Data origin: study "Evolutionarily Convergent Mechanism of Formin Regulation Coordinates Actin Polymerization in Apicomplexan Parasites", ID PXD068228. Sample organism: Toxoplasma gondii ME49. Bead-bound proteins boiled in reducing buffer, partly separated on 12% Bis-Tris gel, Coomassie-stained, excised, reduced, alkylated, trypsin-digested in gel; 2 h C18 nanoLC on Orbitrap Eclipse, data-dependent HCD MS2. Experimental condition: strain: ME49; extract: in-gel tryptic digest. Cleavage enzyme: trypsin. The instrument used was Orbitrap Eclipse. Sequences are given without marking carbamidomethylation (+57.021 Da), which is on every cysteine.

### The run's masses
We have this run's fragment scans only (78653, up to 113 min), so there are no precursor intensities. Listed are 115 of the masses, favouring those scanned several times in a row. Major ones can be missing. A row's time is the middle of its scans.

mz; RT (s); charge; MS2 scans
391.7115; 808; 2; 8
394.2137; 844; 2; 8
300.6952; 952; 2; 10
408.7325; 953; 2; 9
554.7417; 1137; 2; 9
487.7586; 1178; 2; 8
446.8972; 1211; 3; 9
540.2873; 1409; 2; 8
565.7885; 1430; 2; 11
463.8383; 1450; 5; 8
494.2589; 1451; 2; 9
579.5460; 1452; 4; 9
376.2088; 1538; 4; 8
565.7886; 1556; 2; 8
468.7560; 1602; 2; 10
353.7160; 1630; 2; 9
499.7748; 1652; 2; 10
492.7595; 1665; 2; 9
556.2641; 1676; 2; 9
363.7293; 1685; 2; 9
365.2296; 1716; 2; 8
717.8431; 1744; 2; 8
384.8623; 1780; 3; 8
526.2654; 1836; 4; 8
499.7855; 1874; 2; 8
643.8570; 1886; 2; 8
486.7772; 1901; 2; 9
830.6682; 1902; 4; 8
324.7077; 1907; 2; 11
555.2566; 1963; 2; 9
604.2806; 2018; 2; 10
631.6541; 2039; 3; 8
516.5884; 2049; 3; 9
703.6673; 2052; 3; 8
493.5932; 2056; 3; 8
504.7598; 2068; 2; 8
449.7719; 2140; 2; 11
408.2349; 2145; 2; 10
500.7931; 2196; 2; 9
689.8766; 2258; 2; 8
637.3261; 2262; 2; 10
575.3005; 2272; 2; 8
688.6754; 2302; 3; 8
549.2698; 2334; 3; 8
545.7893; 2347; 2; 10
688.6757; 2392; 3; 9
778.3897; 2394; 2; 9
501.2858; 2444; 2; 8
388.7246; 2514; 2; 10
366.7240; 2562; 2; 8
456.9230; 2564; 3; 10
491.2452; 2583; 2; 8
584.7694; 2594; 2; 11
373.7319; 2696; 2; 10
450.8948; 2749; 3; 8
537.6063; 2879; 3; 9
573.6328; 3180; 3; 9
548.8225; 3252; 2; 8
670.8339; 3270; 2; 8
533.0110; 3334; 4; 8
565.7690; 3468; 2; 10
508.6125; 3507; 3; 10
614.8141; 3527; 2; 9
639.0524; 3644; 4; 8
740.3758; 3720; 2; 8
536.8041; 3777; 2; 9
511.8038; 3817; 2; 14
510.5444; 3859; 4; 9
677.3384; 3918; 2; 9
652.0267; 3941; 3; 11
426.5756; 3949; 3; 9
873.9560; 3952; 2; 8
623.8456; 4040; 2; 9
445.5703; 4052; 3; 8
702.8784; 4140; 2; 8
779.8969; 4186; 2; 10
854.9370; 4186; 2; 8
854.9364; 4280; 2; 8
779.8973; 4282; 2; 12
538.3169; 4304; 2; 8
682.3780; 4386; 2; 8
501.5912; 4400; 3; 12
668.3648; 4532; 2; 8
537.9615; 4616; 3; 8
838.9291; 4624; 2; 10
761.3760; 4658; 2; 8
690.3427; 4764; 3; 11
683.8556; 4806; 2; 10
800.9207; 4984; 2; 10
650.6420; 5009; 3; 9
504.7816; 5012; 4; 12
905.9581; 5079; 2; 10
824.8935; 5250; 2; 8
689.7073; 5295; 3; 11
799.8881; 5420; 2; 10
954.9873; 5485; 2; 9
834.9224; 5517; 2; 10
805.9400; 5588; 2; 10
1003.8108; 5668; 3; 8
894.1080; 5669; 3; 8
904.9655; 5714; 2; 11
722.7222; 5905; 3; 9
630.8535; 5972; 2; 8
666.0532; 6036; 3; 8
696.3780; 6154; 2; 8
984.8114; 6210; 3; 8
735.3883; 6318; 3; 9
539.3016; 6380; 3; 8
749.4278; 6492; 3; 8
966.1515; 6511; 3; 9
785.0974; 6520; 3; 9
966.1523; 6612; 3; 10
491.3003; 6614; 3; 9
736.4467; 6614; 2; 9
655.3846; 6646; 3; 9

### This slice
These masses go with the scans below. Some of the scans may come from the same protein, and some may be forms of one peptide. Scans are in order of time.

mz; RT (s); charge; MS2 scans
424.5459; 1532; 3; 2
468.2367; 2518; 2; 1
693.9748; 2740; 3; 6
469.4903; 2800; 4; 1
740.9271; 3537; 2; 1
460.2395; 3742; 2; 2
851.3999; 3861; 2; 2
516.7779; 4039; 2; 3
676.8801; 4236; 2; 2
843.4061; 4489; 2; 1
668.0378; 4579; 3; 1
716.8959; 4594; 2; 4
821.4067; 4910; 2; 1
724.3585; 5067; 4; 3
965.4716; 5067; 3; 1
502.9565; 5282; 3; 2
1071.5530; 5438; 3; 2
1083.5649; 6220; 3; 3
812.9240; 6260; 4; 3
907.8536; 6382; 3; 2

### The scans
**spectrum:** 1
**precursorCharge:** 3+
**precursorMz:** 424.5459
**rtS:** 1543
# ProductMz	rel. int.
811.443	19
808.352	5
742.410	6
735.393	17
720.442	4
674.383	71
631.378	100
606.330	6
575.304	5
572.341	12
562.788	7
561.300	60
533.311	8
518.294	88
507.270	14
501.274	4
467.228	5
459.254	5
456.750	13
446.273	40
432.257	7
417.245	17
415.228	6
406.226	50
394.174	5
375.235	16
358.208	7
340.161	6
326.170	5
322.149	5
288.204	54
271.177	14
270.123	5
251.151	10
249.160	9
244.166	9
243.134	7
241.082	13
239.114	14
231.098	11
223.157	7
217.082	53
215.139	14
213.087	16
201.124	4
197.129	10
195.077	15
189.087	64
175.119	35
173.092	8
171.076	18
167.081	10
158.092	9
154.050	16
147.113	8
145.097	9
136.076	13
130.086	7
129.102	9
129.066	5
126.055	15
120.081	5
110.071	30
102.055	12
Sequence: EETTHLDASLR [very high, 99%]
Source protein: Rhoptry neck protein RON8 (RON8, S8F1T4)
Labelled peaks:
175.119,y1
288.204,y2
375.235,y3
446.273,y4
561.300,y5
674.383,y6
811.443,y7
406.226,y7(2+)
456.750,y8(2+)
507.270,y9(2+)
158.092,y1-NH3
271.177,y2-NH3
358.208,y3-NH3
562.788,y10-H2O(2+)
241.082,b2-H2O
808.352,b7-H2O
102.055,a1
231.098,a2
201.124,int. SL
223.157,int. HL-CO
239.114,int. TH
251.151,int. HL
322.149,int. TTH-H2O
340.161,int. TTH
467.228,int. THLD
110.071,imm H

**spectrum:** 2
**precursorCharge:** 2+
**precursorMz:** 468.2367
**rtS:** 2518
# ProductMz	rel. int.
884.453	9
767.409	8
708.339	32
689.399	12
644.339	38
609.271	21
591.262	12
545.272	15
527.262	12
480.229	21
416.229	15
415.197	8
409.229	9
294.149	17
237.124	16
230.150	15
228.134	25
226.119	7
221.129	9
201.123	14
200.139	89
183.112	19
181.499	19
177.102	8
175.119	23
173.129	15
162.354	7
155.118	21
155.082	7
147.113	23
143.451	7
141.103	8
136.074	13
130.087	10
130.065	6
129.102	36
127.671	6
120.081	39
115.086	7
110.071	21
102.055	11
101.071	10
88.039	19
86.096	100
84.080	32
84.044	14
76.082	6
Sequence: NLVEWM(ox)K [very high, 99%]
Source protein: Rhoptry neck protein RON8 (RON8, S8F1T4)
Labelled peaks:
147.113,y1
294.149,y2
480.229,y3
609.271,y4
708.339,y5
228.134,b2
129.102,y1-H2O
130.087,y1-NH3
230.150,y2-CH4SO
416.229,y3-CH4SO
545.272,y4-CH4SO
591.262,y4-H2O
644.339,y5-CH4SO
200.139,a2
415.197,int. VEW
84.044,imm E-H2O
84.080,imm K-NH3
86.096,imm L/I
102.055,imm E

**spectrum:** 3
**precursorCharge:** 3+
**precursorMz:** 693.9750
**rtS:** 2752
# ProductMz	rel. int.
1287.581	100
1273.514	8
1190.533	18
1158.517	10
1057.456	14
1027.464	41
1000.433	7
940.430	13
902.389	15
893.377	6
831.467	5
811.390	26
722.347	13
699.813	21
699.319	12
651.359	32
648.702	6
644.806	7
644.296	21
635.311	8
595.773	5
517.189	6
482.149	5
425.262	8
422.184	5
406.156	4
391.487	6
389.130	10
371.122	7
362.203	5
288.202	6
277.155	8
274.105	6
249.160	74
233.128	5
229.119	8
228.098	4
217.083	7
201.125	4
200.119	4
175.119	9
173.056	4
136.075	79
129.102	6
Sequence: YIDGTDQPYSECPEHLR [very high, 99%]
Source protein: Rhoptry neck protein RON8 (RON8, S8F1T4)
Labelled peaks:
175.119,y1
288.202,y2
425.262,y3
651.359,y5
811.390,y6
940.430,y7
1027.464,y8
1190.533,y9
595.773,y9(2+)
1287.581,y10
644.296,y10(2+)
902.389,y15(2+)
277.155,b2
699.319,y11-H2O(2+)
699.813,y11-NH3(2+)
893.377,y15-H2O(2+)
249.160,a2
173.056,int. DG
201.125,int. ID-CO
217.083,int. TD
229.119,int. ID
274.105,int. DGT
389.130,int. DGTD
136.075,imm Y

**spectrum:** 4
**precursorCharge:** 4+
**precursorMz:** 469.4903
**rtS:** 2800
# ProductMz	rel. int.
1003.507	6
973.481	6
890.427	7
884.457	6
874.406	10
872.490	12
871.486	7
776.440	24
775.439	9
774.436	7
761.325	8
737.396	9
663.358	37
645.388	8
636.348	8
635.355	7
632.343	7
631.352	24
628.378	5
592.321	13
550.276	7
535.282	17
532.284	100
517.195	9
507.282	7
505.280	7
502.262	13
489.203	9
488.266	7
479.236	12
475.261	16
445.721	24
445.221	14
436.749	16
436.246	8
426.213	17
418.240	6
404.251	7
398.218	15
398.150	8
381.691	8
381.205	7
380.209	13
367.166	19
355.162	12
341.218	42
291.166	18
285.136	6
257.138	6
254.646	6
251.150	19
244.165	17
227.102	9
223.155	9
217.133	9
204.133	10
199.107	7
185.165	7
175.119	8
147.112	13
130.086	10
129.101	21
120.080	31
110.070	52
Sequence: EMHHPFLVFTTGHPPK [high, 90%]
Source protein: Rhoptry neck protein RON8 (RON8, S8F1T4)
Labelled peaks:
147.112,y1
244.165,y2
341.218,y3
636.348,y6
737.396,y7
884.457,y8
398.150,b3
129.101,y1-H2O
130.086,y1-NH3
517.195,b4-H2O
761.325,b6-H2O
874.406,b7-H2O
973.481,b8-H2O
110.070,imm H
120.080,imm F
Likely also present: HLFHPEQLISGK, charge 3, m/z 469.26; its peaks: y2 204.133, b2 251.150, y3 291.166, b3 398.218, y4 404.251, y6 645.388, y7 774.436, y8 871.486

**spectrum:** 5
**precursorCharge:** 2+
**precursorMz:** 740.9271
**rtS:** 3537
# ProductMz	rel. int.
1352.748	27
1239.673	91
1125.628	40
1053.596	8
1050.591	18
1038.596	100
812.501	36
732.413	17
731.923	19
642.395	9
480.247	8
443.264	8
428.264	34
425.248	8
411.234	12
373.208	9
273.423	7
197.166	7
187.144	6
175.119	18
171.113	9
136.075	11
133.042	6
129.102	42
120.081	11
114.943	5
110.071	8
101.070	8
Sequence: KINSPEGLTIPGVR [very high, 99%]
Source protein: Rhoptry neck protein RON8 (RON8, S8F1T4)
Labelled peaks:
175.119,y1
428.264,y4
642.395,y6
812.501,y8
1038.596,y10
1125.628,y11
1239.673,y12
1352.748,y13
443.264,b4
1053.596,b10
411.234,y4-NH3
425.248,b4-H2O
731.923,precursor-H2O(2+)
732.413,precursor-NH3(2+)
171.113,int. GL

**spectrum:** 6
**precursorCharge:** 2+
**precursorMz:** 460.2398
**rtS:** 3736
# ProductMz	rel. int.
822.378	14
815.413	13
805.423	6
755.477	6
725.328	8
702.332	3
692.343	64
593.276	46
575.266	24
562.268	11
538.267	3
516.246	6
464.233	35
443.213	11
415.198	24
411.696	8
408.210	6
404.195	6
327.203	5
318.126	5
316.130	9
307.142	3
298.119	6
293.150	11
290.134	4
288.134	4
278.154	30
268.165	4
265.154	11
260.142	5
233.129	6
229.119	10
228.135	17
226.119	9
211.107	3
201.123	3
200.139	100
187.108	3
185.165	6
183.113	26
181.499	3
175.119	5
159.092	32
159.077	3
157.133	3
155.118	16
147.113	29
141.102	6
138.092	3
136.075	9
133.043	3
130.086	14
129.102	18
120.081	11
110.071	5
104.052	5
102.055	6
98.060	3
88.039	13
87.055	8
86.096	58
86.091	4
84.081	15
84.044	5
Against scan 2, the neutral mass is about 15.99 Da lighter. Recurring here: that scan's b2 and y1. Shifted by that mass: scan 2's y2 to 278.154, y3 to 464.233, y4 to 593.276, y5 to 692.343.
Sequence: NLVEWMK [very high, 99%]
Source protein: Rhoptry neck protein RON8 (RON8, S8F1T4)
Labelled peaks:
147.113,y1
278.154,y2
464.233,y3
593.276,y4
692.343,y5
805.423,y6
228.135,b2
327.203,b3
129.102,y1-H2O
130.086,y1-NH3
260.142,y2-H2O
575.266,y4-H2O
288.134,y4-H2O(2+)
211.107,b2-NH3
87.055,a1
200.139,a2
201.123,int. VE-CO
229.119,int. VE
290.134,int. WM-CO
298.119,int. EW-H2O
316.130,int. EW
318.126,int. WM
415.198,int. VEW
84.044,imm E-H2O
84.081,imm K-NH3
86.096,imm L/I
102.055,imm E
104.052,imm M
159.092,imm W

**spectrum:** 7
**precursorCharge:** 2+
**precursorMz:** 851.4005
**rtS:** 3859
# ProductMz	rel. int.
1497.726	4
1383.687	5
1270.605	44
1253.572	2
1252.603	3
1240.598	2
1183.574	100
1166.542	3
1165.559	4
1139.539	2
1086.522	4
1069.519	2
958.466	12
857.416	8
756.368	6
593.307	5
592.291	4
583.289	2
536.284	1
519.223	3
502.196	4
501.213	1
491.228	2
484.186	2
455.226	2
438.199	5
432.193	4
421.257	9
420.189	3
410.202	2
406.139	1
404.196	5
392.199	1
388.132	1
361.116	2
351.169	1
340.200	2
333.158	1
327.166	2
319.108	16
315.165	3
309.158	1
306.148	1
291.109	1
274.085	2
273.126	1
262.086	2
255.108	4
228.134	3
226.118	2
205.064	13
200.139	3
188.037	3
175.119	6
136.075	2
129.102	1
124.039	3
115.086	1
Sequence: GM(ox)NLSPQTTYGDFVR [very high, 99%]
Source protein: Rhoptry neck protein RON8 (RON8, S8F1T4)
Labelled peaks:
175.119,y1
421.257,y3
536.284,y4
593.307,y5
756.368,y6
857.416,y7
958.466,y8
1086.522,y9
1183.574,y10
592.291,y10(2+)
1270.605,y11
1383.687,y12
1497.726,y13
205.064,b2
319.108,b3
432.193,b4
519.223,b5
1165.559,y10-H2O
1166.542,y10-NH3
583.289,y10-H2O(2+)
1252.603,y11-H2O
1253.572,y11-NH3
255.108,b3-CH4SO
455.226,b5-CH4SO
501.213,b5-H2O
502.196,b5-NH3
291.109,a3
404.196,a4
491.228,a5
200.139,int. NL-CO
226.118,int. PQ
228.134,int. NL
262.086,int. M(ox)N
309.158,int. PQT-H2O
315.165,int. NLS
327.166,int. PQT
136.075,imm Y

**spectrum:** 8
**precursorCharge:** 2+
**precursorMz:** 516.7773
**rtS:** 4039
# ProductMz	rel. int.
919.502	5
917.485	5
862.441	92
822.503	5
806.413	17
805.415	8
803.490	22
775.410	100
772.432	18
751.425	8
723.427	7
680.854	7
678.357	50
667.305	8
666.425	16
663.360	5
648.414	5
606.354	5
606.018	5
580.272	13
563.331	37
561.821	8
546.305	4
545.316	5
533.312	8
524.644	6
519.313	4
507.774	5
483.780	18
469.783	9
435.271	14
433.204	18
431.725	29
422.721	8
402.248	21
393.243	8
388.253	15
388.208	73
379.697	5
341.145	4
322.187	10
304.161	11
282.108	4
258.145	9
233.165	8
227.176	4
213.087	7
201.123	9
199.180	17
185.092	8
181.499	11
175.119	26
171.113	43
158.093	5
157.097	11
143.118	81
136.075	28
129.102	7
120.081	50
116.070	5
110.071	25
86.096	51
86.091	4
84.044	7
Sequence: GISPDQLFR [very high, 99%]
Source protein: Rhoptry neck protein RON8 (RON8, S8F1T4)
Labelled peaks:
175.119,y1
322.187,y2
435.271,y3
563.331,y4
678.357,y5
775.410,y6
388.208,y6(2+)
862.441,y7
431.725,y7(2+)
171.113,b2
258.145,b3
158.093,y1-NH3
545.316,y4-H2O
546.305,y4-NH3
379.697,y6-NH3(2+)
422.721,y7-H2O(2+)
580.272,b6-H2O
143.118,a2
507.774,precursor-H2O(2+)
157.097,int. SP-CO
185.092,int. SP
201.123,int. IS
213.087,int. PD
341.145,int. PDQ
84.044,imm Q-NH3
86.096,imm L/I
120.081,imm F

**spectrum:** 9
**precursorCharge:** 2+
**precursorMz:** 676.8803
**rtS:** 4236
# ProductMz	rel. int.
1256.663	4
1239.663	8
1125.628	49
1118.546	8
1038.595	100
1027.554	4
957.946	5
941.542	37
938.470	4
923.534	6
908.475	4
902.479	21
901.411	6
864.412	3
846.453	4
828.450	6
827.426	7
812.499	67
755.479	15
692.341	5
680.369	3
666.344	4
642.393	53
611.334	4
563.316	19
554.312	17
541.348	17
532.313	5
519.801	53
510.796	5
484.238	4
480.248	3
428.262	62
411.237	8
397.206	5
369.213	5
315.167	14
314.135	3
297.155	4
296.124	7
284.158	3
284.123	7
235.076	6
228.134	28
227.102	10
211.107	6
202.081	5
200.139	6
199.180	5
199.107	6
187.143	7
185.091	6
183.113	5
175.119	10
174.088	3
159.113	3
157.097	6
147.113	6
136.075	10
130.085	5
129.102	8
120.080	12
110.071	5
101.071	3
Relative to scan 5, the neutral mass is about 128.09 Da lighter. Shared peaks include scan 5's y1, y4, y6, y8, y10, y11 and y12. Shifted by that mass: that scan's b4 to 315.167 (b3 here).
Sequence: INSPEGLTIPGVR [very high, 99%]
Source protein: Rhoptry neck protein RON8 (RON8, S8F1T4)
Labelled peaks:
175.119,y1
428.262,y4
541.348,y5
642.393,y6
755.479,y7
812.499,y8
941.542,y9
1038.595,y10
519.801,y10(2+)
1125.628,y11
563.316,y11(2+)
1239.663,y12
228.134,b2
315.167,b3
411.237,y4-NH3
923.534,y9-H2O
510.796,y10-H2O(2+)
554.312,y11-H2O(2+)
611.334,y12-H2O(2+)
211.107,b2-NH3
297.155,b3-H2O
908.475,b9-NH3
200.139,a2
129.102,int. GV-CO
157.097,int. GV
174.088,int. NS-CO
185.091,int. SP
199.107,int. PE-CO
202.081,int. NS
227.102,int. PE
284.123,int. PEG
296.124,int. SPE-H2O
314.135,int. SPE
369.213,int. TIPG
397.206,int. PEGL

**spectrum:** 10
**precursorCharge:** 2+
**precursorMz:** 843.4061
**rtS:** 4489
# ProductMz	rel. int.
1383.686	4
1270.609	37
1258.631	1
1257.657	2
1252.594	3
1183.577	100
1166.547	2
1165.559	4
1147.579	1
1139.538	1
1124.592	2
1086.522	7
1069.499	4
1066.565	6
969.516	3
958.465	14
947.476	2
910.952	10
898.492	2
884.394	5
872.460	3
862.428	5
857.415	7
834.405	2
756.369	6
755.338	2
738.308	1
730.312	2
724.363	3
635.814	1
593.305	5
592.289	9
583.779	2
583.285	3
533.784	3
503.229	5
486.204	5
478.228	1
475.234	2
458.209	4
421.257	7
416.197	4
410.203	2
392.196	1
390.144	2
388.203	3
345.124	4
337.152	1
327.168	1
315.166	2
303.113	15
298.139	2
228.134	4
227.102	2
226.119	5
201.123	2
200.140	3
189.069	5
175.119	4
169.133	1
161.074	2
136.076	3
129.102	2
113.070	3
Compared with scan 7, this peptide measures about 15.99 Da lighter. Recurring here: scan 7's y6, y7, y8, y9, y10, y10(2+), y11 and y12. Shifted by that mass: scan 7's b2 to 189.069, b3 to 303.113, b4 to 416.197, b5 to 503.229.
Sequence: GMNLSPQTTYGDFVR [very high, 99%]
Source protein: Rhoptry neck protein RON8 (RON8, S8F1T4)
Labelled peaks:
175.119,y1
421.257,y3
593.305,y5
756.369,y6
857.415,y7
958.465,y8
1086.522,y9
1183.577,y10
592.289,y10(2+)
1270.609,y11
635.814,y11(2+)
1383.686,y12
189.069,b2
303.113,b3
416.197,b4
503.229,b5
1069.499,y9-NH3
1165.559,y10-H2O
1166.547,y10-NH3
583.285,y10-H2O(2+)
583.779,y10-NH3(2+)
1252.594,y11-H2O
486.204,b5-NH3
161.074,a2
388.203,a4
475.234,a5
834.405,precursor-H2O(2+)
200.140,int. NL-CO
201.123,int. LS
226.119,int. PQ
228.134,int. NL
315.166,int. NLS
327.168,int. PQT
136.076,imm Y

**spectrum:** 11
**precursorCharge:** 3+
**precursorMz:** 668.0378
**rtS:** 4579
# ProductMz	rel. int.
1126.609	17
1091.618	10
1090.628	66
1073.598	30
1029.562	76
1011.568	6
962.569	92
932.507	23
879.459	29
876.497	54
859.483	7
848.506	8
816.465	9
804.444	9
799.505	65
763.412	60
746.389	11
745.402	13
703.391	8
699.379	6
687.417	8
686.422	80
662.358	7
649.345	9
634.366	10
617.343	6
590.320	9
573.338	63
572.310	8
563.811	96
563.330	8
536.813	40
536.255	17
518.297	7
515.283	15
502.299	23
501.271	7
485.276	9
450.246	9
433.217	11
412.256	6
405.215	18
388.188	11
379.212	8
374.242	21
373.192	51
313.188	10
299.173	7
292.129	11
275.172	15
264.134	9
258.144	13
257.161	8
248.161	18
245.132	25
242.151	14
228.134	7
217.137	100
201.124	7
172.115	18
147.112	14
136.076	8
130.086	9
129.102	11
Sequence: QLHALAELPPGATLNIDTK [very high, 99%]
Source protein: Rhoptry neck protein RON8 (RON8, S8F1T4)
Labelled peaks:
147.112,y1
248.161,y2
590.320,y5
703.391,y6
804.444,y7
932.507,y9
1029.562,y10
515.283,y10(2+)
1126.609,y11
563.811,y11(2+)
242.151,b2
379.212,b3
450.246,b4
563.330,b5
634.366,b6
763.412,b7
876.497,b8
129.102,y1-H2O
130.086,y1-NH3
572.310,y5-H2O
433.217,b4-NH3
617.343,b6-NH3
745.402,b7-H2O
746.389,b7-NH3
662.358,precursor-NH3(3+)
Likely also present: MIQYLLAQVQK, charge 2, m/z 667.88; its peaks: b2 245.132, y2 275.172, b3 373.192, y3 374.242, y4 502.299, b4 536.255, y5 573.338, y6 686.422, y7 799.505, y8 962.569, y9 1090.628

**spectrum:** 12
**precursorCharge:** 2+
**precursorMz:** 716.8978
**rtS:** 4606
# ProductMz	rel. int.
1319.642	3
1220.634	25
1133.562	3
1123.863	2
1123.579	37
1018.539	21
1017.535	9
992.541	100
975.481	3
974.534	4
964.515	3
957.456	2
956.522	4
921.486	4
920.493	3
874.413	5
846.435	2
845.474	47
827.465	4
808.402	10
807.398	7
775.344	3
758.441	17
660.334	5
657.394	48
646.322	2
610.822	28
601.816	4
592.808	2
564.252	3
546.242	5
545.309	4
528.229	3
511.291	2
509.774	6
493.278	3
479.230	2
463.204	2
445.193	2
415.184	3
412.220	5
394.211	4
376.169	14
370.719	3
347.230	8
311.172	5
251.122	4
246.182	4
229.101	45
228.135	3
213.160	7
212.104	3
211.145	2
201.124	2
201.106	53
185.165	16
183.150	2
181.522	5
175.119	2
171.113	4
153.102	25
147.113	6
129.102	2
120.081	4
Sequence: IVPMFSTPNVTVK [very high, 99%]
Source protein: Rhoptry neck protein RON8 (RON8, S8F1T4)
Labelled peaks:
147.113,y1
246.182,y2
347.230,y3
657.394,y6
758.441,y7
845.474,y8
992.541,y9
1123.579,y10
1220.634,y11
610.822,y11(2+)
213.160,b2
129.102,y1-H2O
370.719,y7-H2O(2+)
827.465,y8-H2O
974.534,y9-H2O
601.816,y11-H2O(2+)
185.165,a2
201.106,int. PM-CO
201.124,int. VT
212.104,int. PN
229.101,int. PM
311.172,int. PNV
376.169,int. PMF
412.220,int. TPNV
463.204,int. PMFS
511.291,int. PNVTV
564.252,int. PMFST
120.081,imm F
Likely also present: LGEDPLFDAEAVR, charge 2, m/z 716.36; its peaks: b2 171.113, y1 175.119, b4 415.184, y5 545.309, y6 660.334, y7 807.398, y9 1017.535

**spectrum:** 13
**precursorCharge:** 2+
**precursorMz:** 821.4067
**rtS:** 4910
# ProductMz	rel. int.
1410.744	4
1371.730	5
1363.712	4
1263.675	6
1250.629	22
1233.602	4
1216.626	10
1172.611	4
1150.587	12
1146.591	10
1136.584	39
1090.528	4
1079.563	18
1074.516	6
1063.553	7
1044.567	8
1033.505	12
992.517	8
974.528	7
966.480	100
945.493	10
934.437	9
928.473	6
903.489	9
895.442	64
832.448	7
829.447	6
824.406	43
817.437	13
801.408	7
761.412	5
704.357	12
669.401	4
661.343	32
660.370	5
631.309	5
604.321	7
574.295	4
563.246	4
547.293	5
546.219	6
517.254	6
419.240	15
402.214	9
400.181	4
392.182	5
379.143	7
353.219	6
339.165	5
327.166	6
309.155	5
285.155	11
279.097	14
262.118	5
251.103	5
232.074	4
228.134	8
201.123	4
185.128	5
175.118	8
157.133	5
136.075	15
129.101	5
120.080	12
Sequence: YDLNGLAAYGGQPFR [very high, 99%]
Source protein: Rhoptry neck protein RON8 (RON8, S8F1T4)
Labelled peaks:
175.118,y1
419.240,y3
547.293,y4
604.321,y5
661.343,y6
824.406,y7
895.442,y8
966.480,y9
1079.563,y10
1136.584,y11
1250.629,y12
1363.712,y13
279.097,b2
392.182,b3
563.246,b5
402.214,y3-NH3
1233.602,y12-NH3
546.219,b5-NH3
251.103,a2
157.133,int. LA-CO
185.128,int. LA
228.134,int. LN
285.155,int. LNG
400.181,int. DLNG
120.080,imm F
136.075,imm Y
Likely also present: RGQNTETFVLVGGGAAAATAAETLR, charge 3, m/z 821.10; its peaks: y6 660.370, y7 761.412, y8 832.448, y9 903.489, b8 934.437, y10 974.528, b9 1033.505, b10 1146.591, y14 1216.626

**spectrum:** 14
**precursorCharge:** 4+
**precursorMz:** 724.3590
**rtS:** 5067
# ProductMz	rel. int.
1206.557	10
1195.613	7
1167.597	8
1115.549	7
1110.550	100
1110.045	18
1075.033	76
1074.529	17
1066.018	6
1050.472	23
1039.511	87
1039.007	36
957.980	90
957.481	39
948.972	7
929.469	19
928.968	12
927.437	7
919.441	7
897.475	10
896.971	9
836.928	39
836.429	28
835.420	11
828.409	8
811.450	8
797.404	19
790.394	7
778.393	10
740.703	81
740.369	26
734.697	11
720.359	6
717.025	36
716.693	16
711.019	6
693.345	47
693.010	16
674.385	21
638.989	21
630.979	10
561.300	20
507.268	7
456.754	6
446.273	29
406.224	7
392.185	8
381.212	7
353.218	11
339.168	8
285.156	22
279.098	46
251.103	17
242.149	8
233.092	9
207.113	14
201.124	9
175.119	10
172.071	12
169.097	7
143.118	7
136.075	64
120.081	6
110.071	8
Relative to scan 13, this peptide measures about 1252.61 Da heavier. The peaks in common include that scan's b2, b3 and y1.
Sequence: YDLNGLAAYGGQPFREETTHLDASLR [very high, 99%]
Source protein: Rhoptry neck protein RON8 (RON8, S8F1T4)
Labelled peaks:
175.119,y1
446.273,y4
561.300,y5
674.385,y6
811.450,y7
406.224,y7(2+)
456.754,y8(2+)
507.268,y9(2+)
836.429,y14(2+)
928.968,y16(2+)
957.481,y17(2+)
1039.007,y18(2+)
693.010,y18(3+)
1074.529,y19(2+)
716.693,y19(3+)
1110.045,y20(2+)
740.369,y20(3+)
279.098,b2
392.185,b3
948.972,y17-NH3(2+)
1066.018,y19-NH3(2+)
1206.557,b12-NH3
251.103,a2
242.149,int. GLA
285.156,int. LNG
110.071,imm H
120.081,imm F
136.075,imm Y
717.025,y19(3+) M+1
836.928,y14(2+) M+1
929.469,y16(2+) M+1
1039.511,y18(2+) M+1

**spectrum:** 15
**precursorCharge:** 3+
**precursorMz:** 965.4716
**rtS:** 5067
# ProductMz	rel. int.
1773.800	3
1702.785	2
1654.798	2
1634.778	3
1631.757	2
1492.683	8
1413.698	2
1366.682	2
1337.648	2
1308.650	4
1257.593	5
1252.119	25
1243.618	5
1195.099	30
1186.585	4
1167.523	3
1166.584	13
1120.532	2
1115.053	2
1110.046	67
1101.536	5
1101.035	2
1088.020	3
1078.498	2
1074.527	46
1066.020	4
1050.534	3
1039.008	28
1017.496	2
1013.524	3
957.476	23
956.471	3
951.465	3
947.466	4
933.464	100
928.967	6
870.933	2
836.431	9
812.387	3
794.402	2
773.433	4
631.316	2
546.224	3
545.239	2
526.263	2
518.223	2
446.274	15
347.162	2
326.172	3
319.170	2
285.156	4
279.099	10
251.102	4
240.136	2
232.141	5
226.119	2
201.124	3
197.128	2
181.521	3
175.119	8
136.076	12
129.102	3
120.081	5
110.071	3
Same neutral mass as scan 14, in a different charge state and at about the same time. Recurring here: scan 14's y1, y4, y14(2+), y16(2+), y17(2+), y18(2+), y19(2+) and y20(2+).
Sequence: YDLNGLAAYGGQPFREETTHLDASLR [very high, 99%]
Source protein: Rhoptry neck protein RON8 (RON8, S8F1T4)
Labelled peaks:
175.119,y1
446.274,y4
836.431,y14(2+)
928.967,y16(2+)
957.476,y17(2+)
1039.008,y18(2+)
1074.527,y19(2+)
1110.046,y20(2+)
1166.584,y21(2+)
1195.099,y22(2+)
1252.119,y23(2+)
1308.650,y24(2+)
279.099,b2
1654.798,y14-NH3
1066.020,y19-NH3(2+)
1101.035,y20-H2O(2+)
1101.536,y20-NH3(2+)
1186.585,y22-NH3(2+)
1243.618,y23-NH3(2+)
545.239,b5-H2O
546.224,b5-NH3
1078.498,b11-NH3
251.102,a2
201.124,int. SL
226.119,int. QP
285.156,int. LNG
110.071,imm H
120.081,imm F
136.076,imm Y

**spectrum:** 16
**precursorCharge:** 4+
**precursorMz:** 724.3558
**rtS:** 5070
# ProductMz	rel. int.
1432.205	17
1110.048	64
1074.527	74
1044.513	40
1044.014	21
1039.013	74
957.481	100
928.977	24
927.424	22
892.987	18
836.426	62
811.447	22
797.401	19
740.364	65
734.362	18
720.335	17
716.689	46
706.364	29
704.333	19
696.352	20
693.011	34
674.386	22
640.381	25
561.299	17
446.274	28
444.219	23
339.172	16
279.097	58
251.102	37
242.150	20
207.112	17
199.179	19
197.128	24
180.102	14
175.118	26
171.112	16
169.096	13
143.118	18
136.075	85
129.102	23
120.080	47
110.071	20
The same neutral mass as scan 15, at another charge and at about the same time. Recurring here: that scan's y1, y4, y14(2+), y16(2+), y17(2+), y18(2+), y19(2+) and y20(2+).
Sequence: YDLNGLAAYGGQPFREETTHLDASLR [high, 90%]
Source protein: Rhoptry neck protein RON8 (RON8, S8F1T4)
Labelled peaks:
175.118,y1
446.274,y4
561.299,y5
674.386,y6
811.447,y7
836.426,y14(2+)
928.977,y16(2+)
957.481,y17(2+)
1039.013,y18(2+)
693.011,y18(3+)
1074.527,y19(2+)
716.689,y19(3+)
1110.048,y20(2+)
740.364,y20(3+)
279.097,b2
251.102,a2
143.118,int. GL-CO
171.112,int. GL
242.150,int. GLA
110.071,imm H
120.080,imm F
136.075,imm Y

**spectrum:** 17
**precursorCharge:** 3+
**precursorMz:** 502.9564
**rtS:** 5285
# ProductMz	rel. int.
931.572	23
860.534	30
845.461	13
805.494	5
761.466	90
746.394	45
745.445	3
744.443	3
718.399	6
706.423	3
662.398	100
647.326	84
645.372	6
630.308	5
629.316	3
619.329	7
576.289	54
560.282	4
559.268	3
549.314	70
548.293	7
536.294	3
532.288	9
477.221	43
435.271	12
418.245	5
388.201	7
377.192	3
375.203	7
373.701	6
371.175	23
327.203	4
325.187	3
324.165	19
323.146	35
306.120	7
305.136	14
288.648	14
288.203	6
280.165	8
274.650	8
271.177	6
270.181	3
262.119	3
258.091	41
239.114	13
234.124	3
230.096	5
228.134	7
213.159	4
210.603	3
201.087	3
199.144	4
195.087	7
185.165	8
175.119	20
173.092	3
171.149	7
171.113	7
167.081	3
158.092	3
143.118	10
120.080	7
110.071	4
Sequence: HGQPGVAVVLNFLR [very high, 99%]
Source protein: Rhoptry neck protein RON8 (RON8, S8F1T4)
Labelled peaks:
175.119,y1
288.203,y2
435.271,y3
549.314,y4
662.398,y5
761.466,y6
860.534,y7
931.572,y8
195.087,b2
323.146,b3
210.603,b4(2+)
477.221,b5
239.114,b5(2+)
576.289,b6
288.648,b6(2+)
647.326,b7
324.165,b7(2+)
746.394,b8
373.701,b8(2+)
845.461,b9
158.092,y1-NH3
271.177,y2-NH3
418.245,y3-NH3
532.288,y4-NH3
645.372,y5-NH3
744.443,y6-NH3
305.136,b3-H2O
306.120,b3-NH3
629.316,b7-H2O
548.293,a6
619.329,a7
718.399,a8
143.118,int. VA-CO
171.113,int. VA
171.149,int. VV-CO
185.165,int. VL-CO
199.144,int. VV
213.159,int. VL
228.134,int. LN
234.124,int. NF-CO
262.119,int. NF
270.181,int. VAV
325.187,int. PGVA
327.203,int. VLN
375.203,int. LNF
110.071,imm H
120.080,imm F

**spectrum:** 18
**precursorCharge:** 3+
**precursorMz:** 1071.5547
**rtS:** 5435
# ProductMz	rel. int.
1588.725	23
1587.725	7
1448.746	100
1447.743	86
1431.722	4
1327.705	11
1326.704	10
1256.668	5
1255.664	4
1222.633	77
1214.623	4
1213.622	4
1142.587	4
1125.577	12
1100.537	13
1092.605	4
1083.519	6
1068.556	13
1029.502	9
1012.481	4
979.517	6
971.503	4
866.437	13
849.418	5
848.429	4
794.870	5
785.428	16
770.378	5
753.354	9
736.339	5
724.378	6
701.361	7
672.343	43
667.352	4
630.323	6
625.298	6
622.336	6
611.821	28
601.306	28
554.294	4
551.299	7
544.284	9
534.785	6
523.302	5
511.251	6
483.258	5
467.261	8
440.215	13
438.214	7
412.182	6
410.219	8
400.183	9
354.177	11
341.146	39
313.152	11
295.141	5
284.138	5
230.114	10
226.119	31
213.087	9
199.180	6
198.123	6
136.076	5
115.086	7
Sequence: LIPSQSPQQLYAPDQVPQPGPWIAGPTGGGR [high, 90%]
Source protein: Rhoptry neck protein RON8 (RON8, S8F1T4)
Labelled peaks:
544.284,y6
601.306,y7
672.343,y8
785.428,y9
971.503,y10
1068.556,y11
534.785,y11(2+)
1125.577,y12
1222.633,y13
611.821,y13(2+)
1447.743,y15
724.378,y15(2+)
979.517,b9
1092.605,b10
1255.664,b11
1326.704,b12
554.294,y12-H2O(2+)
199.180,a2
198.123,int. PQ-CO
213.087,int. PD
226.119,int. PQ
284.138,int. PW
295.141,int. PSQ-H2O
313.152,int. PSQ
341.146,int. PDQ
354.177,int. PQQ
400.183,int. PSQS
412.182,int. APDQ
438.214,int. PGPW
440.215,int. PDQV
467.261,int. PQQL
551.299,int. PGPWI
622.336,int. PGPWIA
625.298,int. PSQSPQ
630.323,int. PQQLY
701.361,int. PQQLYA
136.076,imm Y
1256.668,b11 M+1
1327.705,b12 M+1
1448.746,y15 M+1

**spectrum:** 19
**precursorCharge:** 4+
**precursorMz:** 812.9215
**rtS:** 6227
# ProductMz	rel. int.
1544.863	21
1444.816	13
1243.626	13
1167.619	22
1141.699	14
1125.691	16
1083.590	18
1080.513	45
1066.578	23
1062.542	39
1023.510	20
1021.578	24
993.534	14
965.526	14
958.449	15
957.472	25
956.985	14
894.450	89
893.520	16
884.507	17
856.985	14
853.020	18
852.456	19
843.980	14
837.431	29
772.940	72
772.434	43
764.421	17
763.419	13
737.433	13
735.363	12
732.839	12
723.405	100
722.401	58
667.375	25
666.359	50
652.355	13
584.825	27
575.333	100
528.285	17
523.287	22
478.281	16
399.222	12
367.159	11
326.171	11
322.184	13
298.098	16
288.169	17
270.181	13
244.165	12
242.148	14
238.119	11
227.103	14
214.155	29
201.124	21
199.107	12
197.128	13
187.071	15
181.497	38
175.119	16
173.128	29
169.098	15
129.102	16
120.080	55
Sequence: QLPPSQIPGLQHIYIVPASEGEGDFPGVFR [high, 90%]
Source protein: Rhoptry neck protein RON8 (RON8, S8F1T4)
Labelled peaks:
175.119,y1
322.184,y2
478.281,y4
575.333,y5
288.169,y5(2+)
722.401,y6
837.431,y7
894.450,y8
1080.513,y10
732.839,y14(2+)
242.148,b2
523.287,b5
764.421,b7
884.507,b16-NH3(2+)
214.155,a2
120.080,imm F

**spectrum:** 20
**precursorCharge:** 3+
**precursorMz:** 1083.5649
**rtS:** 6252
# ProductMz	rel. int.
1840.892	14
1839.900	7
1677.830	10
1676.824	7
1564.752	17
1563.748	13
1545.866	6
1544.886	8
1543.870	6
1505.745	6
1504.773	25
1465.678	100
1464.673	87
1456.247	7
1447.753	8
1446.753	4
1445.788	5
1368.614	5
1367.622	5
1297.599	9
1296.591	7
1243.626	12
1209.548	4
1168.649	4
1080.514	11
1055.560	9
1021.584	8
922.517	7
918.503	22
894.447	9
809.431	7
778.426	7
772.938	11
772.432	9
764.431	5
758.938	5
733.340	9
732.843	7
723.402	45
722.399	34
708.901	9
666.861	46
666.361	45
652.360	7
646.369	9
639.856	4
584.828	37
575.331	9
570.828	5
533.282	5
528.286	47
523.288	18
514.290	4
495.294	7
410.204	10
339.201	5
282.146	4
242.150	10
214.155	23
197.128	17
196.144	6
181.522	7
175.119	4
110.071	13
The same neutral mass as scan 19, in a different charge state and at about the same time. Recurring here: scan 19's b5, b7, y1, y5, y6, y8, y10 and y14(2+).
Sequence: QLPPSQIPGLQHIYIVPASEGEGDFPGVFR [very high, 98%]
Source protein: Rhoptry neck protein RON8 (RON8, S8F1T4)
Labelled peaks:
175.119,y1
575.331,y5
722.399,y6
894.447,y8
1080.514,y10
1209.548,y11
1296.591,y12
1367.622,y13
1464.673,y14
732.843,y14(2+)
1563.748,y15
1676.824,y16
1839.900,y17
242.150,b2
339.201,b3
523.288,b5
764.431,b7
918.503,b9
639.856,b12-H2O(2+)
214.155,a2
495.294,a5
282.146,int. PPS
410.204,int. PPSQ
533.282,int. PGLQH
646.369,int. PGLQHI
110.071,imm H
733.340,y14(2+) M+1
1297.599,y12 M+1
1368.614,y13 M+1
1465.678,y14 M+1
1564.752,y15 M+1
1677.830,y16 M+1
1840.892,y17 M+1

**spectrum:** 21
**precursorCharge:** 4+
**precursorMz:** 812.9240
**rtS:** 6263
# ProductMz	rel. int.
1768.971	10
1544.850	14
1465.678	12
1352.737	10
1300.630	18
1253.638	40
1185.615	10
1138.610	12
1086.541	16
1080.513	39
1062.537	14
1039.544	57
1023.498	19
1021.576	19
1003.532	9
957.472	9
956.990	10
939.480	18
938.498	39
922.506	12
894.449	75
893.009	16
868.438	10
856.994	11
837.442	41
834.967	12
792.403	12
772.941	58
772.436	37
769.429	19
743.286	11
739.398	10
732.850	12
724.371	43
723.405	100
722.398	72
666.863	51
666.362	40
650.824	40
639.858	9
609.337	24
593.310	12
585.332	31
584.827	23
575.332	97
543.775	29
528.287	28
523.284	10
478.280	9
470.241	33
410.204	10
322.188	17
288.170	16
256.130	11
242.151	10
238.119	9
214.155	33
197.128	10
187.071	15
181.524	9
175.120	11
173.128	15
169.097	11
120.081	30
The same neutral mass as scan 20, in a different charge state and at about the same time. Shared peaks include that scan's b2, b5, y1, y5, y6, y8, y10 and y14(2+).
Sequence: QLPPSQIPGLQHIYIVPASEGEGDFPGVFR [high, 90%]
Source protein: Rhoptry neck protein RON8 (RON8, S8F1T4)
Labelled peaks:
175.120,y1
322.188,y2
478.280,y4
575.332,y5
288.170,y5(2+)
722.398,y6
894.449,y8
1023.498,y9
1080.513,y10
732.850,y14(2+)
242.151,b2
523.284,b5
893.009,b16(2+)
639.858,b12-H2O(2+)
834.967,b15-NH3(2+)
214.155,a2
238.119,int. PAS-H2O
256.130,int. PAS
410.204,int. PPSQ
120.081,imm F
Likely also present: KCHSLIEAFVDVTTLDGYTLR, charge 3, m/z 813.42; its peaks: y5 609.337, b6 739.398, b7 868.438, y8 938.498, b8 939.480, y9 1039.544, b9 1086.541, y10 1138.610, b10 1185.615, y11 1253.638

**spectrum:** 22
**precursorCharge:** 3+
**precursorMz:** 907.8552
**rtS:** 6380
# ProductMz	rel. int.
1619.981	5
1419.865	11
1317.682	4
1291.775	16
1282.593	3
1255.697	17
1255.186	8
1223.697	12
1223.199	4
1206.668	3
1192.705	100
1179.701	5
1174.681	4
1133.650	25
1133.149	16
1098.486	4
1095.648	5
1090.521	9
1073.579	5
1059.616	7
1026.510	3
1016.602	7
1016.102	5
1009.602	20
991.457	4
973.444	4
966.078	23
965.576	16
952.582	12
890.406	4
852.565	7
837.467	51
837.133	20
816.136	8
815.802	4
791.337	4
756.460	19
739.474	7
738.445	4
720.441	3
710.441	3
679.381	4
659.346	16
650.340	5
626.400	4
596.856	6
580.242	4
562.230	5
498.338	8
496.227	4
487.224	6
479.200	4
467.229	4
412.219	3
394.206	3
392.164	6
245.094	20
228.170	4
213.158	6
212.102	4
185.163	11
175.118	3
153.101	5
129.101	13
Sequence: IVPM(ox)FSTPNVTVKVPNELLQPLLR [very high, 99%]
Source protein: Rhoptry neck protein RON8 (RON8, S8F1T4)
Labelled peaks:
175.118,y1
498.338,y4
626.400,y5
739.474,y6
852.565,y7
1095.648,y9
1192.705,y10
596.856,y10(2+)
1291.775,y11
1419.865,y12
710.441,y12(2+)
1619.981,y14
965.576,y17(2+)
1016.102,y18(2+)
1059.616,y19(2+)
1133.149,y20(2+)
1206.668,y21(2+)
1255.186,y22(2+)
837.133,y22(3+)
213.158,b2
1174.681,y10-H2O
1223.199,y22-CH4SO(2+)
185.163,a2
392.164,int. PM(ox)F
412.219,int. TPNV
580.242,int. PM(ox)FST
837.467,y22(3+) M+1
966.078,y17(2+) M+1
1016.602,y18(2+) M+1
1133.650,y20(2+) M+1
1255.697,y22(2+) M+1

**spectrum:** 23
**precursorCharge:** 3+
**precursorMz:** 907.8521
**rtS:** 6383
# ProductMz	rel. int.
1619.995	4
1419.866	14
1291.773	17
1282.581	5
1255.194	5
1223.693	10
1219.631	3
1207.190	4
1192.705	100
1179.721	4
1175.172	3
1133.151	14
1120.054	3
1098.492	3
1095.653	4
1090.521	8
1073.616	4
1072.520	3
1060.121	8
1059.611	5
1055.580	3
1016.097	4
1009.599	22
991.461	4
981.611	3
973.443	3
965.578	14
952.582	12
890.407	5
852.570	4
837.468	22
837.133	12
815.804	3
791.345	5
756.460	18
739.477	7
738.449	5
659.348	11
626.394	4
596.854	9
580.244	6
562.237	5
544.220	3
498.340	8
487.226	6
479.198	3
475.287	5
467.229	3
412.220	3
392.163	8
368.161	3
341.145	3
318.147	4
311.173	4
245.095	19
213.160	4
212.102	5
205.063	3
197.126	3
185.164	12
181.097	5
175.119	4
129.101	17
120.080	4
The same precursor as scan 22 and at about the same time. Recurring here: that scan's y12, y14, y17(2+), y18(2+), y19(2+), y20(2+), y22(2+) and y22(3+).
Sequence: IVPM(ox)FSTPNVTVKVPNELLQPLLR [very high, 99%]
Source protein: Rhoptry neck protein RON8 (RON8, S8F1T4)
Labelled peaks:
175.119,y1
498.340,y4
626.394,y5
739.477,y6
852.570,y7
981.611,y8
1095.653,y9
1192.705,y10
596.854,y10(2+)
1291.773,y11
1419.866,y12
1619.995,y14
965.578,y17(2+)
1016.097,y18(2+)
1059.611,y19(2+)
1133.151,y20(2+)
1255.194,y22(2+)
837.133,y22(3+)
213.160,b2
185.164,a2
197.126,int. VP
212.102,int. PN
245.095,int. PM(ox)
311.173,int. PNV
341.145,int. PNE
392.163,int. PM(ox)F
412.220,int. TPNV
479.198,int. PM(ox)FS
580.244,int. PM(ox)FST
120.080,imm F
837.468,y22(3+) M+1
1060.121,y19(2+) M+1

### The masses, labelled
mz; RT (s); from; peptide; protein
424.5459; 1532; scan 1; EETTHLDASLR; RON8
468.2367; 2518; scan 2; NLVEWM(ox)K; RON8
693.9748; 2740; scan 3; YIDGTDQPYSECPEHLR; RON8
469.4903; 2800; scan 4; EMHHPFLVFTTGHPPK; RON8
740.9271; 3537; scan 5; KINSPEGLTIPGVR; RON8
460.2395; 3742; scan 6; NLVEWMK; RON8
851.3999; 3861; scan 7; GM(ox)NLSPQTTYGDFVR; RON8
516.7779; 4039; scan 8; GISPDQLFR; RON8
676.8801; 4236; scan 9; INSPEGLTIPGVR; RON8
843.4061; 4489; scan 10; GMNLSPQTTYGDFVR; RON8
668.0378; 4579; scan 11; QLHALAELPPGATLNIDTK; RON8
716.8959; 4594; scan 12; IVPMFSTPNVTVK; RON8
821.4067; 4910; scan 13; YDLNGLAAYGGQPFR; RON8
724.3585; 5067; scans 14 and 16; YDLNGLAAYGGQPFREETTHLDASLR; RON8
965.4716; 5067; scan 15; YDLNGLAAYGGQPFREETTHLDASLR; RON8
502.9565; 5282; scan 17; HGQPGVAVVLNFLR; RON8
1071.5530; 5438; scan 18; LIPSQSPQQLYAPDQVPQPGPWIAGPTGGGR; RON8
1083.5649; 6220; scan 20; QLPPSQIPGLQHIYIVPASEGEGDFPGVFR; RON8
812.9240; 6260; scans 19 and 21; QLPPSQIPGLQHIYIVPASEGEGDFPGVFR; RON8
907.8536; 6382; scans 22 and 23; IVPM(ox)FSTPNVTVKVPNELLQPLLR; RON8

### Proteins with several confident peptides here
- Scans 1, 2, 3, 4, 5, 6, 7, 8, 9, 10, 11, 12, 13, 14, 15, 16, 17, 18, 19, 20, 21, 22 and 23: 16 peptides of Rhoptry neck protein RON8 (RON8, S8F1T4). These scans cover residues 2004-2027, 2031-2039, 2065-2111, 2121-2135, 2140-2153, 2210-2258 and 2401-2464 of its 2980 residues.